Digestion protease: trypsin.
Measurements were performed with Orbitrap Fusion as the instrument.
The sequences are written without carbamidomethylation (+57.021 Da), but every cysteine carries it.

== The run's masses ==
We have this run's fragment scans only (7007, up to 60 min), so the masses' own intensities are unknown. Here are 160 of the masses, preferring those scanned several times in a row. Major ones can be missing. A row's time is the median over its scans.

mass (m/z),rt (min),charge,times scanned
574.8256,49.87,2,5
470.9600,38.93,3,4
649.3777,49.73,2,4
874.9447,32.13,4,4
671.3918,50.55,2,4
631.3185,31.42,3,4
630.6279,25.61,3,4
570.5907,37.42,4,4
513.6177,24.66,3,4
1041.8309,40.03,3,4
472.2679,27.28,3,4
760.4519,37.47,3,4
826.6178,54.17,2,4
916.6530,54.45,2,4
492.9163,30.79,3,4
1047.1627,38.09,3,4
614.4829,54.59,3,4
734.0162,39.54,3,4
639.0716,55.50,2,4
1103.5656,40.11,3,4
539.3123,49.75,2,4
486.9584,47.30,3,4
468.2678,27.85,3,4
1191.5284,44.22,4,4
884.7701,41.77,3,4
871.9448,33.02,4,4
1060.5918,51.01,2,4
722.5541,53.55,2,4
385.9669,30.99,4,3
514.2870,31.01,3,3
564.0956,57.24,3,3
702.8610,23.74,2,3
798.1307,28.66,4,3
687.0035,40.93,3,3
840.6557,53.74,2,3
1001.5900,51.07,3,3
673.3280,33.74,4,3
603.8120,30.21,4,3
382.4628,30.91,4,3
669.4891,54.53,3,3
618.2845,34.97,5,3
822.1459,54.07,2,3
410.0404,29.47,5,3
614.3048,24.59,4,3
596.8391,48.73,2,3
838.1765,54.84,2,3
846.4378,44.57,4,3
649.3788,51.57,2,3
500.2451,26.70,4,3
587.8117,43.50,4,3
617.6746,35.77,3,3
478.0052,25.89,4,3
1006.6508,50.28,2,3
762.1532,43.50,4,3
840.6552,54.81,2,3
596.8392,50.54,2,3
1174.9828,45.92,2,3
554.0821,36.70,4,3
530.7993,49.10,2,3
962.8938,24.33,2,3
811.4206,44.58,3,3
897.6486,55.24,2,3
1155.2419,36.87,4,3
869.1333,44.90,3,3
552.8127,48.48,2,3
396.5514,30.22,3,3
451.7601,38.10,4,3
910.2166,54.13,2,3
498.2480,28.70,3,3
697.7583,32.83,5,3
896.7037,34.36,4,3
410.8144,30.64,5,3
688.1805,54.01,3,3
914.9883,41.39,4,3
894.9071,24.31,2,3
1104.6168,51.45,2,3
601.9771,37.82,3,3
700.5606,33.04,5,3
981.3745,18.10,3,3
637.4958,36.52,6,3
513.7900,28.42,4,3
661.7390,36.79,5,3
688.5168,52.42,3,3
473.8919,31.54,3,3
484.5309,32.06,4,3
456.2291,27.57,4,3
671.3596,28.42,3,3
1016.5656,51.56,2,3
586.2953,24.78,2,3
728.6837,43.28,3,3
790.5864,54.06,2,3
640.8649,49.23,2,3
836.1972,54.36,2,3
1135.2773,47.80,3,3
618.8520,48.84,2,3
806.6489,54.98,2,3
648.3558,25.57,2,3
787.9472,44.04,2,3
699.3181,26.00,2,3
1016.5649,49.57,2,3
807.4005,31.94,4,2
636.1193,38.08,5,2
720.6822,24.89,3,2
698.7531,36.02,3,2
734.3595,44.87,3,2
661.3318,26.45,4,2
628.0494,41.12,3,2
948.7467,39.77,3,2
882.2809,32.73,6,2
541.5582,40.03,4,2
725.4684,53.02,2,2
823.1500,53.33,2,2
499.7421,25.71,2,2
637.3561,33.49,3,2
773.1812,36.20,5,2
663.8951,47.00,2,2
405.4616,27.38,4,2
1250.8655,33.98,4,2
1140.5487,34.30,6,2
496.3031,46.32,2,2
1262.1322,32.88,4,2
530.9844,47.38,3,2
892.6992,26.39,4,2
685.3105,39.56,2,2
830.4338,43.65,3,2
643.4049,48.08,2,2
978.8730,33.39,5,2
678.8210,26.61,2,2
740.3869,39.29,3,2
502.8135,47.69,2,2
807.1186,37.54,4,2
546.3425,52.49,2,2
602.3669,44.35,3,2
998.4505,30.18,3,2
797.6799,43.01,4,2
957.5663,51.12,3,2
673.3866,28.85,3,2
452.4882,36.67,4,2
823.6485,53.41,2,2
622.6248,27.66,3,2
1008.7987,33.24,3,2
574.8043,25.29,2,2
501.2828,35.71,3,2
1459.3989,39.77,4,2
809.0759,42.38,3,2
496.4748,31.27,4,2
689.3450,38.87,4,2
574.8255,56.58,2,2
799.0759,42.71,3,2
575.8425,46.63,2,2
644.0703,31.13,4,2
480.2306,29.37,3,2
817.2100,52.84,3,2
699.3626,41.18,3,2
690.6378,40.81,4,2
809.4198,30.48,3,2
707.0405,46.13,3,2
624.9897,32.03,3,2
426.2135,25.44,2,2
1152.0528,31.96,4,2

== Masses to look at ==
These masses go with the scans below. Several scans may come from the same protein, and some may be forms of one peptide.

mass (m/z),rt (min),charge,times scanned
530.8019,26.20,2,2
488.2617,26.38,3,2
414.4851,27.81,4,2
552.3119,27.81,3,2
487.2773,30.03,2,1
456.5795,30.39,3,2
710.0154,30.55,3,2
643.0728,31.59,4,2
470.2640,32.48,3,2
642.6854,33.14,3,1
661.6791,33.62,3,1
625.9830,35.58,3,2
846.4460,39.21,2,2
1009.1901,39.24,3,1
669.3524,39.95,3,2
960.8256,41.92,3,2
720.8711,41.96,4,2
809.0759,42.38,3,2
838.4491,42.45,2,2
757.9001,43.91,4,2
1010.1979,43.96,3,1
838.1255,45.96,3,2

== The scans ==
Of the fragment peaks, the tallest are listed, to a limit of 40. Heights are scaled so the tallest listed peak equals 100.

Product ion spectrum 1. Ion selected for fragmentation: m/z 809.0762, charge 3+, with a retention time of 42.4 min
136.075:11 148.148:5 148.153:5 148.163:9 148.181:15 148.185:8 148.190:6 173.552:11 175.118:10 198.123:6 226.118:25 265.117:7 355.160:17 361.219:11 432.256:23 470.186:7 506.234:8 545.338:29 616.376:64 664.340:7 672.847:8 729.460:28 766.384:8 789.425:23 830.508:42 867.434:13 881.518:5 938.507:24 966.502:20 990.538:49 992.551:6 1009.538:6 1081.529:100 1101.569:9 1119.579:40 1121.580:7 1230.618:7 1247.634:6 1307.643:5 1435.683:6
Peak identities: y_1 175.118, y_3 361.219, y_4 432.256, y_5 545.338, y_6 616.376, y_7 729.460, y_8 830.508, y_9 990.538, y_10 1119.579, y_11 1247.634, y_12^2 672.847, b_4 506.234, b_6 766.384, b_7 867.434, b_8 966.502, b_9 1081.529, b_12 1435.683, y_10-18 1101.569, y_11-17 1230.618, y_12-17^2 664.340, a_2 265.117, a_8 938.507, PQ-28 internal 198.123, PQ internal 226.118, PQE internal 355.160, DPQE internal 470.186, imm(Y) 136.075
Best hit: YEGRLFTVDPQECTIALASVR (99%)

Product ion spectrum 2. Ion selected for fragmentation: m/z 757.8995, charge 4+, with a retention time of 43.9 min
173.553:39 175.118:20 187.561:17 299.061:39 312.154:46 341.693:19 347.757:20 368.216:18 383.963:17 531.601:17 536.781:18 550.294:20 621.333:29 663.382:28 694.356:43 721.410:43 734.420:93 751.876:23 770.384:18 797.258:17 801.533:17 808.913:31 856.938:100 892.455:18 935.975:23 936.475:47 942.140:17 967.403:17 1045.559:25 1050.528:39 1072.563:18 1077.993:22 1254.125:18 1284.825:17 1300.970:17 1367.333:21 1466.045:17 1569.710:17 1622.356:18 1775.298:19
Peak identities: y_1 175.118, y_6 721.410, y_9 1072.563, y_9^2 536.781, y_12^2 694.356, y_13^2 751.876, y_15^2 856.938, y_16^2 892.455, y_17^2 935.975, b_8 663.382, b_9 734.420, b_12 1045.559, PVD internal 312.154, y_17^2 iso1 936.475
Best hit: LPAPAAAAAPVDLSAPLDLSDVHDFSVGRR (90%)

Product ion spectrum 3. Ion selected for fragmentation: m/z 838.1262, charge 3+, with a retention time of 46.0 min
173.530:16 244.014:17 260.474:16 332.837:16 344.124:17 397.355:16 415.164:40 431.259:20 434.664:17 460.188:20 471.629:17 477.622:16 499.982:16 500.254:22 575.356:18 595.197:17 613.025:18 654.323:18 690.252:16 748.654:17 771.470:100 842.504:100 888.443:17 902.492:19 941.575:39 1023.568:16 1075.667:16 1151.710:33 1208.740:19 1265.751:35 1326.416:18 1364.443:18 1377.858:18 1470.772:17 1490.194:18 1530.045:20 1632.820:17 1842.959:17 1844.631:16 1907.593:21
Peak identities: y_5 575.356, y_7 771.470, y_8 842.504, y_9 941.575, y_11 1151.710, y_12 1208.740, y_13 1265.751, b_8 902.492, b_4-17 415.164, PTM[Oxidation]GG internal 460.188
Best hit: QM[Oxidation]VGIFPLPTM[Oxidation]GGPLVAPVSSLLR (90%)

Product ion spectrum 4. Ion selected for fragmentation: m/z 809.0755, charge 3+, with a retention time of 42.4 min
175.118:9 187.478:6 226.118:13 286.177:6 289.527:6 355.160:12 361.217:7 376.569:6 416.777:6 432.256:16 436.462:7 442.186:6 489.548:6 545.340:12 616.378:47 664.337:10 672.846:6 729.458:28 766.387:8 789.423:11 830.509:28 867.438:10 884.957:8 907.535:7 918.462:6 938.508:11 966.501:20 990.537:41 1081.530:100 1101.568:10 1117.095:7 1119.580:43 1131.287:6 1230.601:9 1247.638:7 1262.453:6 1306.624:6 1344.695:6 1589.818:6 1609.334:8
The same precursor as scan 1 and at about the same time. The peaks in common include that scan's y_5, y_6, y_7, y_8, y_9, y_10, y_11 and y_12^2.
Peak identities: y_1 175.118, y_3 361.217, y_4 432.256, y_5 545.340, y_6 616.378, y_7 729.458, y_8 830.509, y_9 990.537, y_10 1119.580, y_11 1247.638, y_12 1344.695, y_12^2 672.846, b_6 766.387, b_7 867.438, b_8 966.501, b_9 1081.530, y_10-18 1101.568, y_12-17^2 664.337, a_8 938.508, PQ internal 226.118, TIA internal 286.177, PQE internal 355.160
Best hit: YEGRLFTVDPQECTIALASVR (99%)

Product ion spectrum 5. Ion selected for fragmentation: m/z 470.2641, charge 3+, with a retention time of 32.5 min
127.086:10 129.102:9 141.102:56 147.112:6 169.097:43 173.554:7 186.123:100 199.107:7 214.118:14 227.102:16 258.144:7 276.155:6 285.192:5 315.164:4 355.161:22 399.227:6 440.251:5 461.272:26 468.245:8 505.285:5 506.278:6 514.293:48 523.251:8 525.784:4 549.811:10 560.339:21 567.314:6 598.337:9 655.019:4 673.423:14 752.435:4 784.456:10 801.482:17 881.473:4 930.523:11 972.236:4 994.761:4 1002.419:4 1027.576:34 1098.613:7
Peak identities: y_1 147.112, y_2 276.155, y_4 461.272, y_5 560.339, y_6 673.423, y_7 801.482, y_8 930.523, y_9 1027.576, y_9^2 514.293, y_10 1098.613, y_10^2 549.811, y_11^2 598.337, y_11^3 399.227, b_2 214.118, b_11^2 567.314, y_1-18 129.102, y_2-18 258.144, y_7-17 784.456, y_9-18^2 505.285, a_2 186.123, PA-28 internal 141.102, PA internal 169.097, PE-28 internal 199.107, PE internal 227.102, VGK internal 285.192, GKE internal 315.164, PEQ internal 355.161, PEQI internal 468.245, PAPEQ internal 523.251
Best hit: NVPAPEQIVGKEK (99%)

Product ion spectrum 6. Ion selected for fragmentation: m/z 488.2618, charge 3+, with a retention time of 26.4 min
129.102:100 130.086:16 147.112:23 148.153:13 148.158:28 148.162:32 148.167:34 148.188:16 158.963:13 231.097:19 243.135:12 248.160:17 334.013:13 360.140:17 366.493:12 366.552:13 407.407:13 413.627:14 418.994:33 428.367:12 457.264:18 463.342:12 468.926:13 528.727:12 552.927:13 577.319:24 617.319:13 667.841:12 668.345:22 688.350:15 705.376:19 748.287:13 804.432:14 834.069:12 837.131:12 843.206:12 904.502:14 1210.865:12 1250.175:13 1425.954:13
Peak identities: y_1 147.112, y_2 248.160, y_5 577.319, y_6 705.376, y_8 904.502, y_11^2 617.319, y_12^2 667.841, y_1-18 129.102, y_1-17 130.086, y_6-17 688.350, TEE internal 360.140
Best hit: KTEEAAKQLESTK (99%)

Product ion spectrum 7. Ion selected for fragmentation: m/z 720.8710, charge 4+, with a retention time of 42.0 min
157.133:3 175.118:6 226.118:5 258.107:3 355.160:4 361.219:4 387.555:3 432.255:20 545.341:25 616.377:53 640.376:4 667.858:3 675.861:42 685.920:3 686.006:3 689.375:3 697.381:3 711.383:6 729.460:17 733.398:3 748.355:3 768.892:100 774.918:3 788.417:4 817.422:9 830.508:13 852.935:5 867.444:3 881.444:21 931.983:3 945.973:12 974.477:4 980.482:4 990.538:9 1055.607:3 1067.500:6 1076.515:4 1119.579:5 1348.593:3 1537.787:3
Relative to scan 1, this peptide measures about 455.25 Da heavier. The peaks in common include scan 1's y_3, y_4, y_5, y_6, y_7, y_8, y_9 and y_10.
Peak identities: y_1 175.118, y_3 361.219, y_4 432.255, y_5 545.341, y_6 616.377, y_7 729.460, y_8 830.508, y_9 990.538, y_10 1119.579, b_6 748.355, b_12^2 711.383, b_13^2 768.892, b_14^2 817.422, b_15^2 881.444, b_16^2 945.973, b_18^2 1076.515, b_18-18^2 1067.500, PQ internal 226.118, QE internal 258.107, PQE internal 355.160
Best hit: ADIRYEGRLFTVDPQECTIALASVR (99%)

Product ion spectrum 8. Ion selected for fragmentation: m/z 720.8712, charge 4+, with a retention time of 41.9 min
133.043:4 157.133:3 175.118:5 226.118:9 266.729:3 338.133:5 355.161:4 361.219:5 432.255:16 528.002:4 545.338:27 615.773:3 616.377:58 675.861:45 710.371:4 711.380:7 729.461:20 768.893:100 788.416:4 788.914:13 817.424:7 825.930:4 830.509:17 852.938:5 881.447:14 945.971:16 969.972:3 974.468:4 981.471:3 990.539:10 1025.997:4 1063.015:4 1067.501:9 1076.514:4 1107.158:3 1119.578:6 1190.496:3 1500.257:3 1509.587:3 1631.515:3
The same precursor as scan 7 and at about the same time. The peaks in common include scan 7's y_3, y_4, y_5, y_6, y_7, y_8, y_9 and y_10.
Peak identities: y_1 175.118, y_3 361.219, y_4 432.255, y_5 545.338, y_6 616.377, y_7 729.461, y_8 830.509, y_9 990.539, y_10 1119.578, b_12^2 711.380, b_13^2 768.893, b_14^2 817.424, b_15^2 881.447, b_16^2 945.971, b_18^2 1076.514, b_18-18^2 1067.501, PQ internal 226.118, PQE internal 355.161, imm(C(cam)) 133.043
Best hit: ADIRYEGRLFTVDPQECTIALASVR (99%)

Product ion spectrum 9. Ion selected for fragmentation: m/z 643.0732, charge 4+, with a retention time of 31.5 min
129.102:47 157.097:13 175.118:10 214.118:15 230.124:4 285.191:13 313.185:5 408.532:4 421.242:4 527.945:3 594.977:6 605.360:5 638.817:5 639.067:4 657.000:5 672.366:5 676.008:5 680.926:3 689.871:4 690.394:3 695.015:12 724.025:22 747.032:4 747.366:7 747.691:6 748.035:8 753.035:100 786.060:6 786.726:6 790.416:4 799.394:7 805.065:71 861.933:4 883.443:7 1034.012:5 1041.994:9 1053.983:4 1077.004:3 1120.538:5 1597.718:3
Peak identities: y_1 175.118, y_6 672.366, y_10^2 605.360, y_15^3 594.977, y_16^3 657.000, y_17^3 676.008, y_18^3 695.015, y_19^3 724.025, y_20^3 753.035, y_21^3 786.060, y_22^3 805.065, b_2 157.097, b_3 214.118, b_4 313.185, y_13-17^2 790.416, y_15-17^2 883.443, y_20-17^2 1120.538, a_2 129.102, a_4 285.191, prec-17^4 638.817, prec-17^4 iso1 639.067
Best hit: GVGVSSGGWGEEEERKPRPIGTER (90%)

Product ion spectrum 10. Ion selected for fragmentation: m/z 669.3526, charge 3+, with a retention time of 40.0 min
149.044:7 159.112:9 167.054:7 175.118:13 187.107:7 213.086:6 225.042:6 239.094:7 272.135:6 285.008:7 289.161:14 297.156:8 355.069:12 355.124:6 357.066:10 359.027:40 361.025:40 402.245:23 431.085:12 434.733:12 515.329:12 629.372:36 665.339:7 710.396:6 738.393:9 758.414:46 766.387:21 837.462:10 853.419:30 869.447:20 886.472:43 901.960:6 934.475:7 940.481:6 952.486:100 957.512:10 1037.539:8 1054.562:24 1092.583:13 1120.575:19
Peak identities: y_1 175.118, y_2 289.161, y_3 402.245, y_4 515.329, y_5 629.372, y_6 758.414, y_7 886.472, y_8 957.512, y_9 1054.562, b_2 187.107, b_6 738.393, b_7 837.462, b_8 952.486, b_10 1120.575, y_2-17 272.135, y_7-17 869.447, y_7-18^2 434.733, y_8-17 940.481, y_9-17 1037.539, y_15-17^2 901.960, b_8-18 934.475, a_2 159.112, a_6 710.396, a_10 1092.583, DP internal 213.086, PAQ internal 297.156
Best hit: VSTFRFVDPAQENIINR (50%) / VSTFRFVDPAQENLINR (50%)

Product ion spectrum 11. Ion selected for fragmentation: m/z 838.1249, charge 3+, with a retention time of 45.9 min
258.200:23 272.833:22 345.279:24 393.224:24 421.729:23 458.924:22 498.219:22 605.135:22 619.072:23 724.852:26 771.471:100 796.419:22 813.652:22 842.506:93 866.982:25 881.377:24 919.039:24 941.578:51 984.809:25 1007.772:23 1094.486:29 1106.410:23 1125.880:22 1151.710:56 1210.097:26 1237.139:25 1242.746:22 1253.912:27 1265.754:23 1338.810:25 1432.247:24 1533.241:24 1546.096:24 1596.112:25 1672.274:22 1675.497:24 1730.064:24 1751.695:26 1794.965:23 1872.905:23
The same precursor as scan 3 and at about the same time. Recurring here: scan 3's y_7, y_8, y_9, y_11 and y_13.
Peak identities: y_7 771.471, y_8 842.506, y_9 941.578, y_11 1151.710, y_13 1265.754
Best hit: QM[Oxidation]VGIFPLPTM[Oxidation]GGPLVAPVSSLLR (60%)

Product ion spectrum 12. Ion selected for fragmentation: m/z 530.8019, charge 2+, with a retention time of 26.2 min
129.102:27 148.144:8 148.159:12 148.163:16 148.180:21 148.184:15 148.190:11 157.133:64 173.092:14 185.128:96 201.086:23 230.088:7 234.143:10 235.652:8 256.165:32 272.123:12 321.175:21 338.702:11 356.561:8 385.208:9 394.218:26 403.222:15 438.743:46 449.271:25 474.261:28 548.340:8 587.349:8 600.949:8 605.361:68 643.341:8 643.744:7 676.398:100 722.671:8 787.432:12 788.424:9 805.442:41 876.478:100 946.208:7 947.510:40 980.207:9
Peak identities: y_2 234.143, y_3 321.175, y_4 449.271, y_5 548.340, y_6 605.361, y_7 676.398, y_7^2 338.702, y_8 805.442, y_8^2 403.222, y_9 876.478, y_9^2 438.743, y_10 947.510, y_10^2 474.261, b_2 185.128, b_3 256.165, b_4 385.208, y_1-18 129.102, y_6-18 587.349, y_8-18 787.432, y_8-18^2 394.218, a_2 157.133, AE-28 internal 173.092, AE internal 201.086, AAE internal 272.123
Best hit: LAAEAGVKSSK (99%)

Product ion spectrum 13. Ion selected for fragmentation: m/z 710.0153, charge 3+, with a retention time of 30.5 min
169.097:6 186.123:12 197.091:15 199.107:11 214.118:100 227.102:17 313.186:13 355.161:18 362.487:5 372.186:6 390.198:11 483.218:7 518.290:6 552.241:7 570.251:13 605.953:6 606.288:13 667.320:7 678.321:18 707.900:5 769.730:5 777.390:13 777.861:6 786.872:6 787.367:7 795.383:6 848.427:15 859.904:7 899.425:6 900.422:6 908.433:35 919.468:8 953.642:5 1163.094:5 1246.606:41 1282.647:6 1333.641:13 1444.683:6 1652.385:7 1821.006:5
Peak identities: y_3 390.198, y_4 518.290, y_5 678.321, y_6 777.390, y_7 848.427, y_8 919.468, y_11 1246.606, y_12 1333.641, y_12^2 667.320, y_14^2 795.383, y_15^2 859.904, y_16^2 908.433, y_16^3 605.953, b_2 214.118, b_3 313.186, y_3-18 372.186, y_13-17 1444.683, y_14-17^2 786.872, y_16-18^2 899.425, b_2-17 197.091, a_2 186.123, PE-28 internal 199.107, PE internal 227.102, PEQ internal 355.161, PEQQ internal 483.218, PEQQS internal 570.251, y_16^3 iso1 606.288, y_14-17^2 iso1 787.367
Best hit: VNVPEQQSPETAAVCKNEK (99%)

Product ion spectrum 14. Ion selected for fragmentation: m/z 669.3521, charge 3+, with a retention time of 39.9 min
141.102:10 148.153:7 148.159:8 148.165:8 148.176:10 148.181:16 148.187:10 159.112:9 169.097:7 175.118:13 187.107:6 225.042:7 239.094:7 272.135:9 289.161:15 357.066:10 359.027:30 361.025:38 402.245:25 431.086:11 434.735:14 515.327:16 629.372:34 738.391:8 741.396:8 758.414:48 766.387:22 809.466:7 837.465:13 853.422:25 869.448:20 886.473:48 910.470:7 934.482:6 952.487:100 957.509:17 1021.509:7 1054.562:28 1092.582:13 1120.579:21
Peak identities: y_1 175.118, y_2 289.161, y_3 402.245, y_4 515.327, y_5 629.372, y_6 758.414, y_7 886.473, y_8 957.509, y_9 1054.562, y_15^2 910.470, b_2 187.107, b_6 738.391, b_7 837.465, b_8 952.487, b_10 1120.579, y_2-17 272.135, y_7-17 869.448, y_7-18^2 434.735, b_2-18 169.097, b_8-18 934.482, a_2 159.112, a_7 809.466, a_10 1092.582
Best hit: VSTFRFVDPAQENIINR (50%) / VSTFRFVDPAQENLINR (50%)

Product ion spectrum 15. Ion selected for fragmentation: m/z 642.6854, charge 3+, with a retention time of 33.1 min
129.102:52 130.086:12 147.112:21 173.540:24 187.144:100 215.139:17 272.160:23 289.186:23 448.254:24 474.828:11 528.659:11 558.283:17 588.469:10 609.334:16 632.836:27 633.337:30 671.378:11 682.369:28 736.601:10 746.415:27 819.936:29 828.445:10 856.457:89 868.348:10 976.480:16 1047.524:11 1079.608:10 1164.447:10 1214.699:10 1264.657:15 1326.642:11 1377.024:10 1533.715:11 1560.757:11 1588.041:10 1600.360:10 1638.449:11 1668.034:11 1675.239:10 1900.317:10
Peak identities: y_1 147.112, y_3 289.186, y_6 558.283, y_12 1264.657, y_12^2 632.836, y_13^2 682.369, y_14^2 746.415, y_16^2 856.457, b_2 215.139, b_3 272.160, y_1-18 129.102, y_1-17 130.086, a_2 187.144, GYKV internal 448.254, y_12^2 iso1 633.337
Best hit: TLGYKVPRNPELGPDAAK (99%)

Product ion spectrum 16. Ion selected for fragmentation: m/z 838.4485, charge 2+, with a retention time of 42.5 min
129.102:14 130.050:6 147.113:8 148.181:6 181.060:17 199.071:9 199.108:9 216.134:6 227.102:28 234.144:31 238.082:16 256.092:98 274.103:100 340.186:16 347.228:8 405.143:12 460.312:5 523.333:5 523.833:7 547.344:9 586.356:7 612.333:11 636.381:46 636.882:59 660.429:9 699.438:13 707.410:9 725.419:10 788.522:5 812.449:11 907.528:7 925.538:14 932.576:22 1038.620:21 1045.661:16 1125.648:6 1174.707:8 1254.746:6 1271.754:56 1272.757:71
Peak identities: y_1 147.113, y_2 234.144, y_3 347.228, y_4 460.312, y_5 547.344, y_6 660.429, y_7 788.522, y_9 932.576, y_10 1045.661, y_10^2 523.333, y_11 1174.707, y_12 1271.754, y_12^2 636.381, b_1 130.050, b_3 274.103, b_4 405.143, y_1-18 129.102, y_2-18 216.134, b_2-18 199.071, b_3-18 256.092, PE-28 internal 199.108, PE internal 227.102, PEL internal 340.186, PELGSK internal 612.333, y_10^2 iso1 523.833, y_12^2 iso1 636.882, y_12 iso1 1272.757
Best hit: [Acetyl]-SSGMPELGSKISLISK (99%)

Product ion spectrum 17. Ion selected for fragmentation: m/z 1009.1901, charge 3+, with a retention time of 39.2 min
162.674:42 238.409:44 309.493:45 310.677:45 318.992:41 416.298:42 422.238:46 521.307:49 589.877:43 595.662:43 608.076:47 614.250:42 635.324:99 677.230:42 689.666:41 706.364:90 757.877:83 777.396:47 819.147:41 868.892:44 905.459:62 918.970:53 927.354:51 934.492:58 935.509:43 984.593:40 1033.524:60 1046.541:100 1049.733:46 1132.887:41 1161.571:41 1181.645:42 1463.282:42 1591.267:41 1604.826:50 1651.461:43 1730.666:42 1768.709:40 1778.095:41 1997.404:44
Peak identities: y_5 635.324, y_6 706.364, y_7 777.396, y_8 905.459, y_9 1033.524, y_10 1161.571, y_14^2 757.877, y_21^2 1046.541, b_10 934.492, PPGVA internal 422.238, PPGVAV internal 521.307
Best hit: QSPAPAPLATPPGVAVGPGAQQQQAAGQFQR (90%)

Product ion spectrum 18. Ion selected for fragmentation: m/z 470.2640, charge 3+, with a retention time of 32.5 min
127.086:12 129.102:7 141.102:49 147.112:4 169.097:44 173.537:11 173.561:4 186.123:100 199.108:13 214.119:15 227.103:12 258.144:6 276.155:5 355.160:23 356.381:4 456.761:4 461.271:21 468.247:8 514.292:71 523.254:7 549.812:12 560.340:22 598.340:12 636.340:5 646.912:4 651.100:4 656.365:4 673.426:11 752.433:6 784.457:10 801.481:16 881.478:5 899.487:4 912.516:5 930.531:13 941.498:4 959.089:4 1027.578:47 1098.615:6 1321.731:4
Same precursor as scan 5 and at about the same time. The peaks in common include scan 5's y_6, y_7, y_8, y_9, y_9^2, y_10, y_10^2 and y_11^2.
Peak identities: y_1 147.112, y_2 276.155, y_4 461.271, y_5 560.340, y_6 673.426, y_7 801.481, y_8 930.531, y_9 1027.578, y_9^2 514.292, y_10 1098.615, y_10^2 549.812, y_11^2 598.340, b_2 214.119, y_1-18 129.102, y_2-18 258.144, y_7-17 784.457, y_8-18 912.516, y_8-18^2 456.761, a_2 186.123, PA-28 internal 141.102, PA internal 169.097, PE-28 internal 199.108, PE internal 227.103, PEQ internal 355.160, PEQI internal 468.247, PAPEQ internal 523.254, PAPEQI internal 636.340
Best hit: NVPAPEQIVGKEK (99%)

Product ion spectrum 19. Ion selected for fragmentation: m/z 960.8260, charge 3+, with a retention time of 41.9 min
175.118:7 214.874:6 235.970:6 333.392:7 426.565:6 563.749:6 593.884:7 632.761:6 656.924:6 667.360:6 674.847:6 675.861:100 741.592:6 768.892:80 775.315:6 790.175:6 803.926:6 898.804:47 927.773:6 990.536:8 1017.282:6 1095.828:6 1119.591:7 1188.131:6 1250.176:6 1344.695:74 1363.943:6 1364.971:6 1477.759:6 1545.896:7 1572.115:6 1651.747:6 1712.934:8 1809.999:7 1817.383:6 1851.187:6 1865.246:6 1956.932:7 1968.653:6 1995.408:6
The same neutral mass as scan 8, in a different charge state and at about the same time. Recurring here: scan 8's b_13^2, y_1, y_9 and y_10.
Peak identities: y_1 175.118, y_9 990.536, y_10 1119.591, y_12 1344.695, y_23^3 898.804, b_13^2 768.892
Best hit: ADIRYEGRLFTVDPQECTIALASVR (60%)

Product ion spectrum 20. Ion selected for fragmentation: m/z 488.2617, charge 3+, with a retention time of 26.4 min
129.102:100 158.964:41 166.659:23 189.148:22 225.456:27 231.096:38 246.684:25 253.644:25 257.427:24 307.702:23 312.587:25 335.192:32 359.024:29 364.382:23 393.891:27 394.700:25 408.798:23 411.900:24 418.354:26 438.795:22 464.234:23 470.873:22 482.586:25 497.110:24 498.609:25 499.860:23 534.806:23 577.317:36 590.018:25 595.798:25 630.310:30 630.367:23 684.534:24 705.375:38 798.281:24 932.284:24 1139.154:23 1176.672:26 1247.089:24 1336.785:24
Peak identities: y_3 335.192, y_4 464.234, y_5 577.317, y_6 705.375, b_6 630.310, y_1-18 129.102, prec-17^3 482.586
Best hit: KTEEAAKQLESTK (90%)

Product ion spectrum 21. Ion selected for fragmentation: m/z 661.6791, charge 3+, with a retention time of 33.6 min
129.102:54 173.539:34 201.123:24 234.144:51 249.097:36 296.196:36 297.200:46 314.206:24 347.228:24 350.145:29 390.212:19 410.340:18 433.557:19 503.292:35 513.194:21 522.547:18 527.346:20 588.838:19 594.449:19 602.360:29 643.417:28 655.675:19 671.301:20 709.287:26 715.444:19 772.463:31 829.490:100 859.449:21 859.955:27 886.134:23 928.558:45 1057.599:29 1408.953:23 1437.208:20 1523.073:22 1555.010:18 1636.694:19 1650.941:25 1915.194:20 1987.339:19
Peak identities: y_4 390.212, y_5 503.292, y_6 602.360, y_7 715.444, y_8 772.463, y_9 829.490, y_10 928.558, y_11 1057.599, y_18^2 859.449, b_2-17 249.097, b_3-17 350.145, b_7-18 709.287, prec-18^3 655.675, y_18^2 iso1 859.955
Best hit: QHTTSGDAKEVGGLVLSAGR (90%)

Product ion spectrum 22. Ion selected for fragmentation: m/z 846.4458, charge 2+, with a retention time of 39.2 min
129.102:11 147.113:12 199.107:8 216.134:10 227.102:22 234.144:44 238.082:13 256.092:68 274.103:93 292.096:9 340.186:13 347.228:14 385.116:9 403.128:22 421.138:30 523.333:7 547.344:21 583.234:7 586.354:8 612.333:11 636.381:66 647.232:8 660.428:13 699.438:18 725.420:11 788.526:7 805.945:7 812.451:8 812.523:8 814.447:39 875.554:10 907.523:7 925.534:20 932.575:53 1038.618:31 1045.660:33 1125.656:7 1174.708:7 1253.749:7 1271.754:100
Against scan 16, the neutral mass is about 15.99 Da heavier. Shared peaks include scan 16's y_6, y_7, y_9, y_10, y_10^2, y_11, y_12 and y_12^2. Moved by the same mass: that scan's b_4 to 421.138.
Peak identities: y_1 147.113, y_2 234.144, y_3 347.228, y_5 547.344, y_6 660.428, y_7 788.526, y_8 875.554, y_9 932.575, y_10 1045.660, y_10^2 523.333, y_11 1174.708, y_12 1271.754, y_12^2 636.381, b_3 274.103, b_4 421.138, b_6 647.232, y_1-18 129.102, y_2-18 216.134, y_12-18 1253.749, b_3-18 256.092, b_4-18 403.128, b_6-64 583.234, prec-64^2 814.447, PE-28 internal 199.107, PE internal 227.102, SGM[Oxidation] internal 292.096, PEL internal 340.186, PELGSK internal 612.333
Best hit: [Acetyl]-SSGM[Oxidation]PELGSKISLISK (99%)

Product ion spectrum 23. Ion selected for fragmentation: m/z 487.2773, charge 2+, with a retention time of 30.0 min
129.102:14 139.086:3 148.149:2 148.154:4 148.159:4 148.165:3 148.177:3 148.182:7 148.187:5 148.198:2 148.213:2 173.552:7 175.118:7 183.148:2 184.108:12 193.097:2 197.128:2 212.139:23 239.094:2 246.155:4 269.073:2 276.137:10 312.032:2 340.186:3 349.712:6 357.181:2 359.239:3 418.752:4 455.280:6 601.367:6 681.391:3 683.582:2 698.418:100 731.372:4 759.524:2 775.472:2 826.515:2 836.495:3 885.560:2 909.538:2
Peak identities: y_1 175.118, y_2 246.155, y_3 359.239, y_5 601.367, y_6 698.418, y_6^2 349.712, y_7 826.515, b_2 276.137, y_6-17 681.391, b_2-64 212.139, prec-64^2 455.280, PLE internal 340.186
Best hit: M[Oxidation]KPLELAR (99%)

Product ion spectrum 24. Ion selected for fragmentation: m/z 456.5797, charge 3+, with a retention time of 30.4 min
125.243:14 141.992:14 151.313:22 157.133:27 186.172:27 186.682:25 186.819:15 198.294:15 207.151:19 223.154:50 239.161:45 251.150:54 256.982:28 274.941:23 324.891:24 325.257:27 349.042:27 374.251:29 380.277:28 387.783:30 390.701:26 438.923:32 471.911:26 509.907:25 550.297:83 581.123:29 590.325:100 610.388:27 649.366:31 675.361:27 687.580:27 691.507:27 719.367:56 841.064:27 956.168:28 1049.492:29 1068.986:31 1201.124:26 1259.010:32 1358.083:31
Peak identities: y_3 374.251, y_5 590.325, y_6 719.367, b_2 251.150, b_5 550.297, b_6 649.366, a_2 223.154
Best hit: HIAIDVETDRAK (90%)

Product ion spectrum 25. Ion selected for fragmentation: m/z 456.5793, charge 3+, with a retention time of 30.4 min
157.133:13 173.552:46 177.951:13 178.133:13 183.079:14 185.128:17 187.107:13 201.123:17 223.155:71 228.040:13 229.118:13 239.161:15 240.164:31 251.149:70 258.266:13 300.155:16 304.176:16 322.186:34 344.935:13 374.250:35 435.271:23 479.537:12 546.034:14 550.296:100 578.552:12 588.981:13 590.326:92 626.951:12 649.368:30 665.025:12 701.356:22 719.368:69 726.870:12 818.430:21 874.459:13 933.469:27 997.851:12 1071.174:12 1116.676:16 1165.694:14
The same precursor as scan 24 and at about the same time. Recurring here: scan 24's b_2, b_5, b_6, y_3, y_5 and y_6.
Peak identities: y_3 374.250, y_5 590.326, y_6 719.368, y_7 818.430, y_8 933.469, b_2 251.149, b_3 322.186, b_4 435.271, b_5 550.296, b_6 649.368, y_2-17 201.123, y_6-18 701.356, b_3-18 304.176, a_2 223.155, IA-28 internal 157.133, IA internal 185.128, ID internal 229.118, AID internal 300.155
Best hit: HIAIDVETDRAK (99%)

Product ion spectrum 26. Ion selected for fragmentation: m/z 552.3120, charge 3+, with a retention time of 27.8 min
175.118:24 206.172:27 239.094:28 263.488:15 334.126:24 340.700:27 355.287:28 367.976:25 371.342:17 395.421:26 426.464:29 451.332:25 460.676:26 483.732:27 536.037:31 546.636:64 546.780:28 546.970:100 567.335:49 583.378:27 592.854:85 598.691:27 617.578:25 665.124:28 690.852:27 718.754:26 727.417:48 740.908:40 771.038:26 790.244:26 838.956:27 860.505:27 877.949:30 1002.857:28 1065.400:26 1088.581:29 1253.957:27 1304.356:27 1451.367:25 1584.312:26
Peak identities: y_1 175.118, y_5 567.335, y_8 860.505, y_11^2 592.854, b_10 1088.581, b_14^2 740.908, prec-17^3 546.636, prec-17^3 iso1 546.970
Best hit: NAERPARPPVAHALR (90%)

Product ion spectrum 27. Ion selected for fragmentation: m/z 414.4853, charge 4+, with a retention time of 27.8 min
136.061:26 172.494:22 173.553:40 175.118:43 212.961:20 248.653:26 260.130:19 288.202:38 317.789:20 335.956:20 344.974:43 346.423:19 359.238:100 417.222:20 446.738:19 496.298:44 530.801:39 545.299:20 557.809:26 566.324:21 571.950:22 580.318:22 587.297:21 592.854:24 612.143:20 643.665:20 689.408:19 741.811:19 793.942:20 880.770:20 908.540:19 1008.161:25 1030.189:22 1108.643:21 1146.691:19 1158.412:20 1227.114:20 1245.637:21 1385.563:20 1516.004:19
Peak identities: y_1 175.118, y_2 288.202, y_3 359.238, y_4 496.298, y_4^2 248.653, y_11^2 592.854, y_12^4 335.956, b_8^2 446.738, b_11^2 580.318
Best hit: NAERPARPPVAHALR (90%)

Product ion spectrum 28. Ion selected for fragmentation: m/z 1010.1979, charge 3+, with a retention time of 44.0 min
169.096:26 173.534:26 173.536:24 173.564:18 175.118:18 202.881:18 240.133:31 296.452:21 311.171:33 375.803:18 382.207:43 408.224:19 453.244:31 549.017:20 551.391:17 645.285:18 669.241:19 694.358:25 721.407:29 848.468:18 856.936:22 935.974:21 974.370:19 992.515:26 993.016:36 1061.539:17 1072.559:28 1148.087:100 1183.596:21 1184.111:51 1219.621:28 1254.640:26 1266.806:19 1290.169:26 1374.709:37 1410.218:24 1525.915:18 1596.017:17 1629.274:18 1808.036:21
Same neutral mass as scan 2, in a different charge state and at about the same time. Recurring here: that scan's y_1, y_6, y_9, y_12^2, y_15^2 and y_17^2.
Peak identities: y_1 175.118, y_6 721.407, y_9 1072.559, y_12^2 694.358, y_15^2 856.936, y_17^2 935.974, y_18^2 992.515, y_21^2 1148.087, y_22^2 1183.596, y_24^2 1254.640, y_25^2 1290.169, APA internal 240.133, APAA internal 311.171, PAAAA internal 382.207, PAPAA internal 408.224, PAAAAA internal 453.244, y_18^2 iso1 993.016
Best hit: LPAPAAAAAPVDLSAPLDLSDVHDFSVGRR (90%)

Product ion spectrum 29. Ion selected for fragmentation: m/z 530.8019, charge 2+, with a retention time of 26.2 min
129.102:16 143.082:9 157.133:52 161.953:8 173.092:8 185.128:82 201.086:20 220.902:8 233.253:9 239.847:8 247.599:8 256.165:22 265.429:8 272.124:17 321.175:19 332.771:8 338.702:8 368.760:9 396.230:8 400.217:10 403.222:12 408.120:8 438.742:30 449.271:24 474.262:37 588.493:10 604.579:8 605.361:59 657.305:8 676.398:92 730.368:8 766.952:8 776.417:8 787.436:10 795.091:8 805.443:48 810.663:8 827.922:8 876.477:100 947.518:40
Same precursor as scan 12 and at about the same time. The peaks in common include that scan's y_7, y_7^2, y_8, y_8^2, y_9, y_9^2, y_10 and y_10^2.
Peak identities: y_3 321.175, y_4 449.271, y_6 605.361, y_7 676.398, y_7^2 338.702, y_8 805.443, y_8^2 403.222, y_9 876.477, y_9^2 438.742, y_10 947.518, y_10^2 474.262, b_2 185.128, b_3 256.165, y_1-18 129.102, y_8-18 787.436, a_2 157.133, AA internal 143.082, AE-28 internal 173.092, AE internal 201.086, AAE internal 272.124
Best hit: LAAEAGVKSSK (99%)

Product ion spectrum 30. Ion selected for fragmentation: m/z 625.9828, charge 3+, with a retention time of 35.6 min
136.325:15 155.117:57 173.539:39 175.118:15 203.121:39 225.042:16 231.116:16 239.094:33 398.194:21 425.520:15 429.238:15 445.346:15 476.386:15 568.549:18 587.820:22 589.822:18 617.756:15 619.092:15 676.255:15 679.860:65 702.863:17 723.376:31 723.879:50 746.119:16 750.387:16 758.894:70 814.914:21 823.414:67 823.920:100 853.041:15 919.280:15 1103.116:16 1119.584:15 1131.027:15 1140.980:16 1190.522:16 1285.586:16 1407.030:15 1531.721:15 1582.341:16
Peak identities: y_1 175.118, y_10^2 587.820, y_12^2 679.860, y_13^2 723.376, y_14^2 758.894, y_15^2 823.414, b_2 231.116, y_14-17^2 750.387, a_2 203.121, y_13^2 iso1 723.879, y_15^2 iso1 823.920
Best hit: VMEASPSPQSVGREFVR (90%)

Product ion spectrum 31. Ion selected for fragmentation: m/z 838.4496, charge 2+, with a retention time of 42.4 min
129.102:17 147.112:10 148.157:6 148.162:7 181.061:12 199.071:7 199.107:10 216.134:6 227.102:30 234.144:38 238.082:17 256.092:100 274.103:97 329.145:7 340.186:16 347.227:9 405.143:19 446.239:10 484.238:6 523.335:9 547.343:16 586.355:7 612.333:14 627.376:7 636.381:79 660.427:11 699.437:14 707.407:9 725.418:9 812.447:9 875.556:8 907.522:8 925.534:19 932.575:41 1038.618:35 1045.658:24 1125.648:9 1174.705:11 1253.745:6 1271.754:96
The same precursor as scan 16 and at about the same time. Shared peaks include scan 16's y_5, y_6, y_9, y_10, y_10^2, y_11, y_12 and y_12^2.
Peak identities: y_1 147.112, y_2 234.144, y_3 347.227, y_5 547.343, y_6 660.427, y_8 875.556, y_9 932.575, y_10 1045.658, y_10^2 523.335, y_11 1174.705, y_12 1271.754, y_12^2 636.381, b_3 274.103, b_4 405.143, y_1-18 129.102, y_2-18 216.134, y_12-18 1253.745, y_12-18^2 627.376, b_2-18 199.071, b_3-18 256.092, PE-28 internal 199.107, PE internal 227.102, PEL internal 340.186, PELGS internal 484.238, PELGSK internal 612.333
Best hit: [Acetyl]-SSGMPELGSKISLISK (99%)

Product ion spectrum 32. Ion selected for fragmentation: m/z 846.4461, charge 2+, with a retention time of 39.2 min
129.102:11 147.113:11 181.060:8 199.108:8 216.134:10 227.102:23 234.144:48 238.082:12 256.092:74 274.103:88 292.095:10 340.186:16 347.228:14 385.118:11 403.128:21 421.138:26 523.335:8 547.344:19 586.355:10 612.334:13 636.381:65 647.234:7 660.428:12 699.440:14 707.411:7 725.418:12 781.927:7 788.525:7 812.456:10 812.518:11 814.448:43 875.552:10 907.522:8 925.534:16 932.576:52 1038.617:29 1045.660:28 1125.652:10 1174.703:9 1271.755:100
The same precursor as scan 22 and at about the same time. The peaks in common include scan 22's y_7, y_8, y_9, y_10, y_10^2, y_11, y_12 and y_12^2.
Peak identities: y_1 147.113, y_2 234.144, y_3 347.228, y_5 547.344, y_6 660.428, y_7 788.525, y_8 875.552, y_9 932.576, y_10 1045.660, y_10^2 523.335, y_11 1174.703, y_12 1271.755, y_12^2 636.381, y_15^2 781.927, b_3 274.103, b_4 421.138, b_6 647.234, y_1-18 129.102, y_2-18 216.134, b_3-18 256.092, b_4-18 403.128, prec-64^2 814.448, PE-28 internal 199.108, PE internal 227.102, SGM[Oxidation] internal 292.095, PEL internal 340.186, PELGSK internal 612.334
Best hit: [Acetyl]-SSGM[Oxidation]PELGSKISLISK (99%)

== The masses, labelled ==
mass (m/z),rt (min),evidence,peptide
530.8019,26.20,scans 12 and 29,LAAEAGVKSSK
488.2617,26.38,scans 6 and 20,KTEEAAKQLESTK
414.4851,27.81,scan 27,NAERPARPPVAHALR
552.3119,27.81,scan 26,NAERPARPPVAHALR
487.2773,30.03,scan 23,M[Oxidation]KPLELAR
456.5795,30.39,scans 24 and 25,HIAIDVETDRAK
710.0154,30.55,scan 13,VNVPEQQSPETAAVCKNEK
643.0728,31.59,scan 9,GVGVSSGGWGEEEERKPRPIGTER
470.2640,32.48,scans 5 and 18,NVPAPEQIVGKEK
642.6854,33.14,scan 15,TLGYKVPRNPELGPDAAK
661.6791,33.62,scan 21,QHTTSGDAKEVGGLVLSAGR
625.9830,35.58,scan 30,VMEASPSPQSVGREFVR
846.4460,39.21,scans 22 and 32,[Acetyl]-SSGM[Oxidation]PELGSKISLISK
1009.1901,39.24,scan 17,QSPAPAPLATPPGVAVGPGAQQQQAAGQFQR
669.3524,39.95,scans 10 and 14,VSTFRFVDPAQENIINR (I or L uncertain)
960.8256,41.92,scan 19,ADIRYEGRLFTVDPQECTIALASVR (uncertain)
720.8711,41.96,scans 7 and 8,ADIRYEGRLFTVDPQECTIALASVR
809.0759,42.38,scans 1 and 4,YEGRLFTVDPQECTIALASVR
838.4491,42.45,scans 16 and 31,[Acetyl]-SSGMPELGSKISLISK
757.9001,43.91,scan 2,LPAPAAAAAPVDLSAPLDLSDVHDFSVGRR
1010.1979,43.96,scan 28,LPAPAAAAAPVDLSAPLDLSDVHDFSVGRR
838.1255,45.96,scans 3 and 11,QM[Oxidation]VGIFPLPTM[Oxidation]GGPLVAPVSSLLR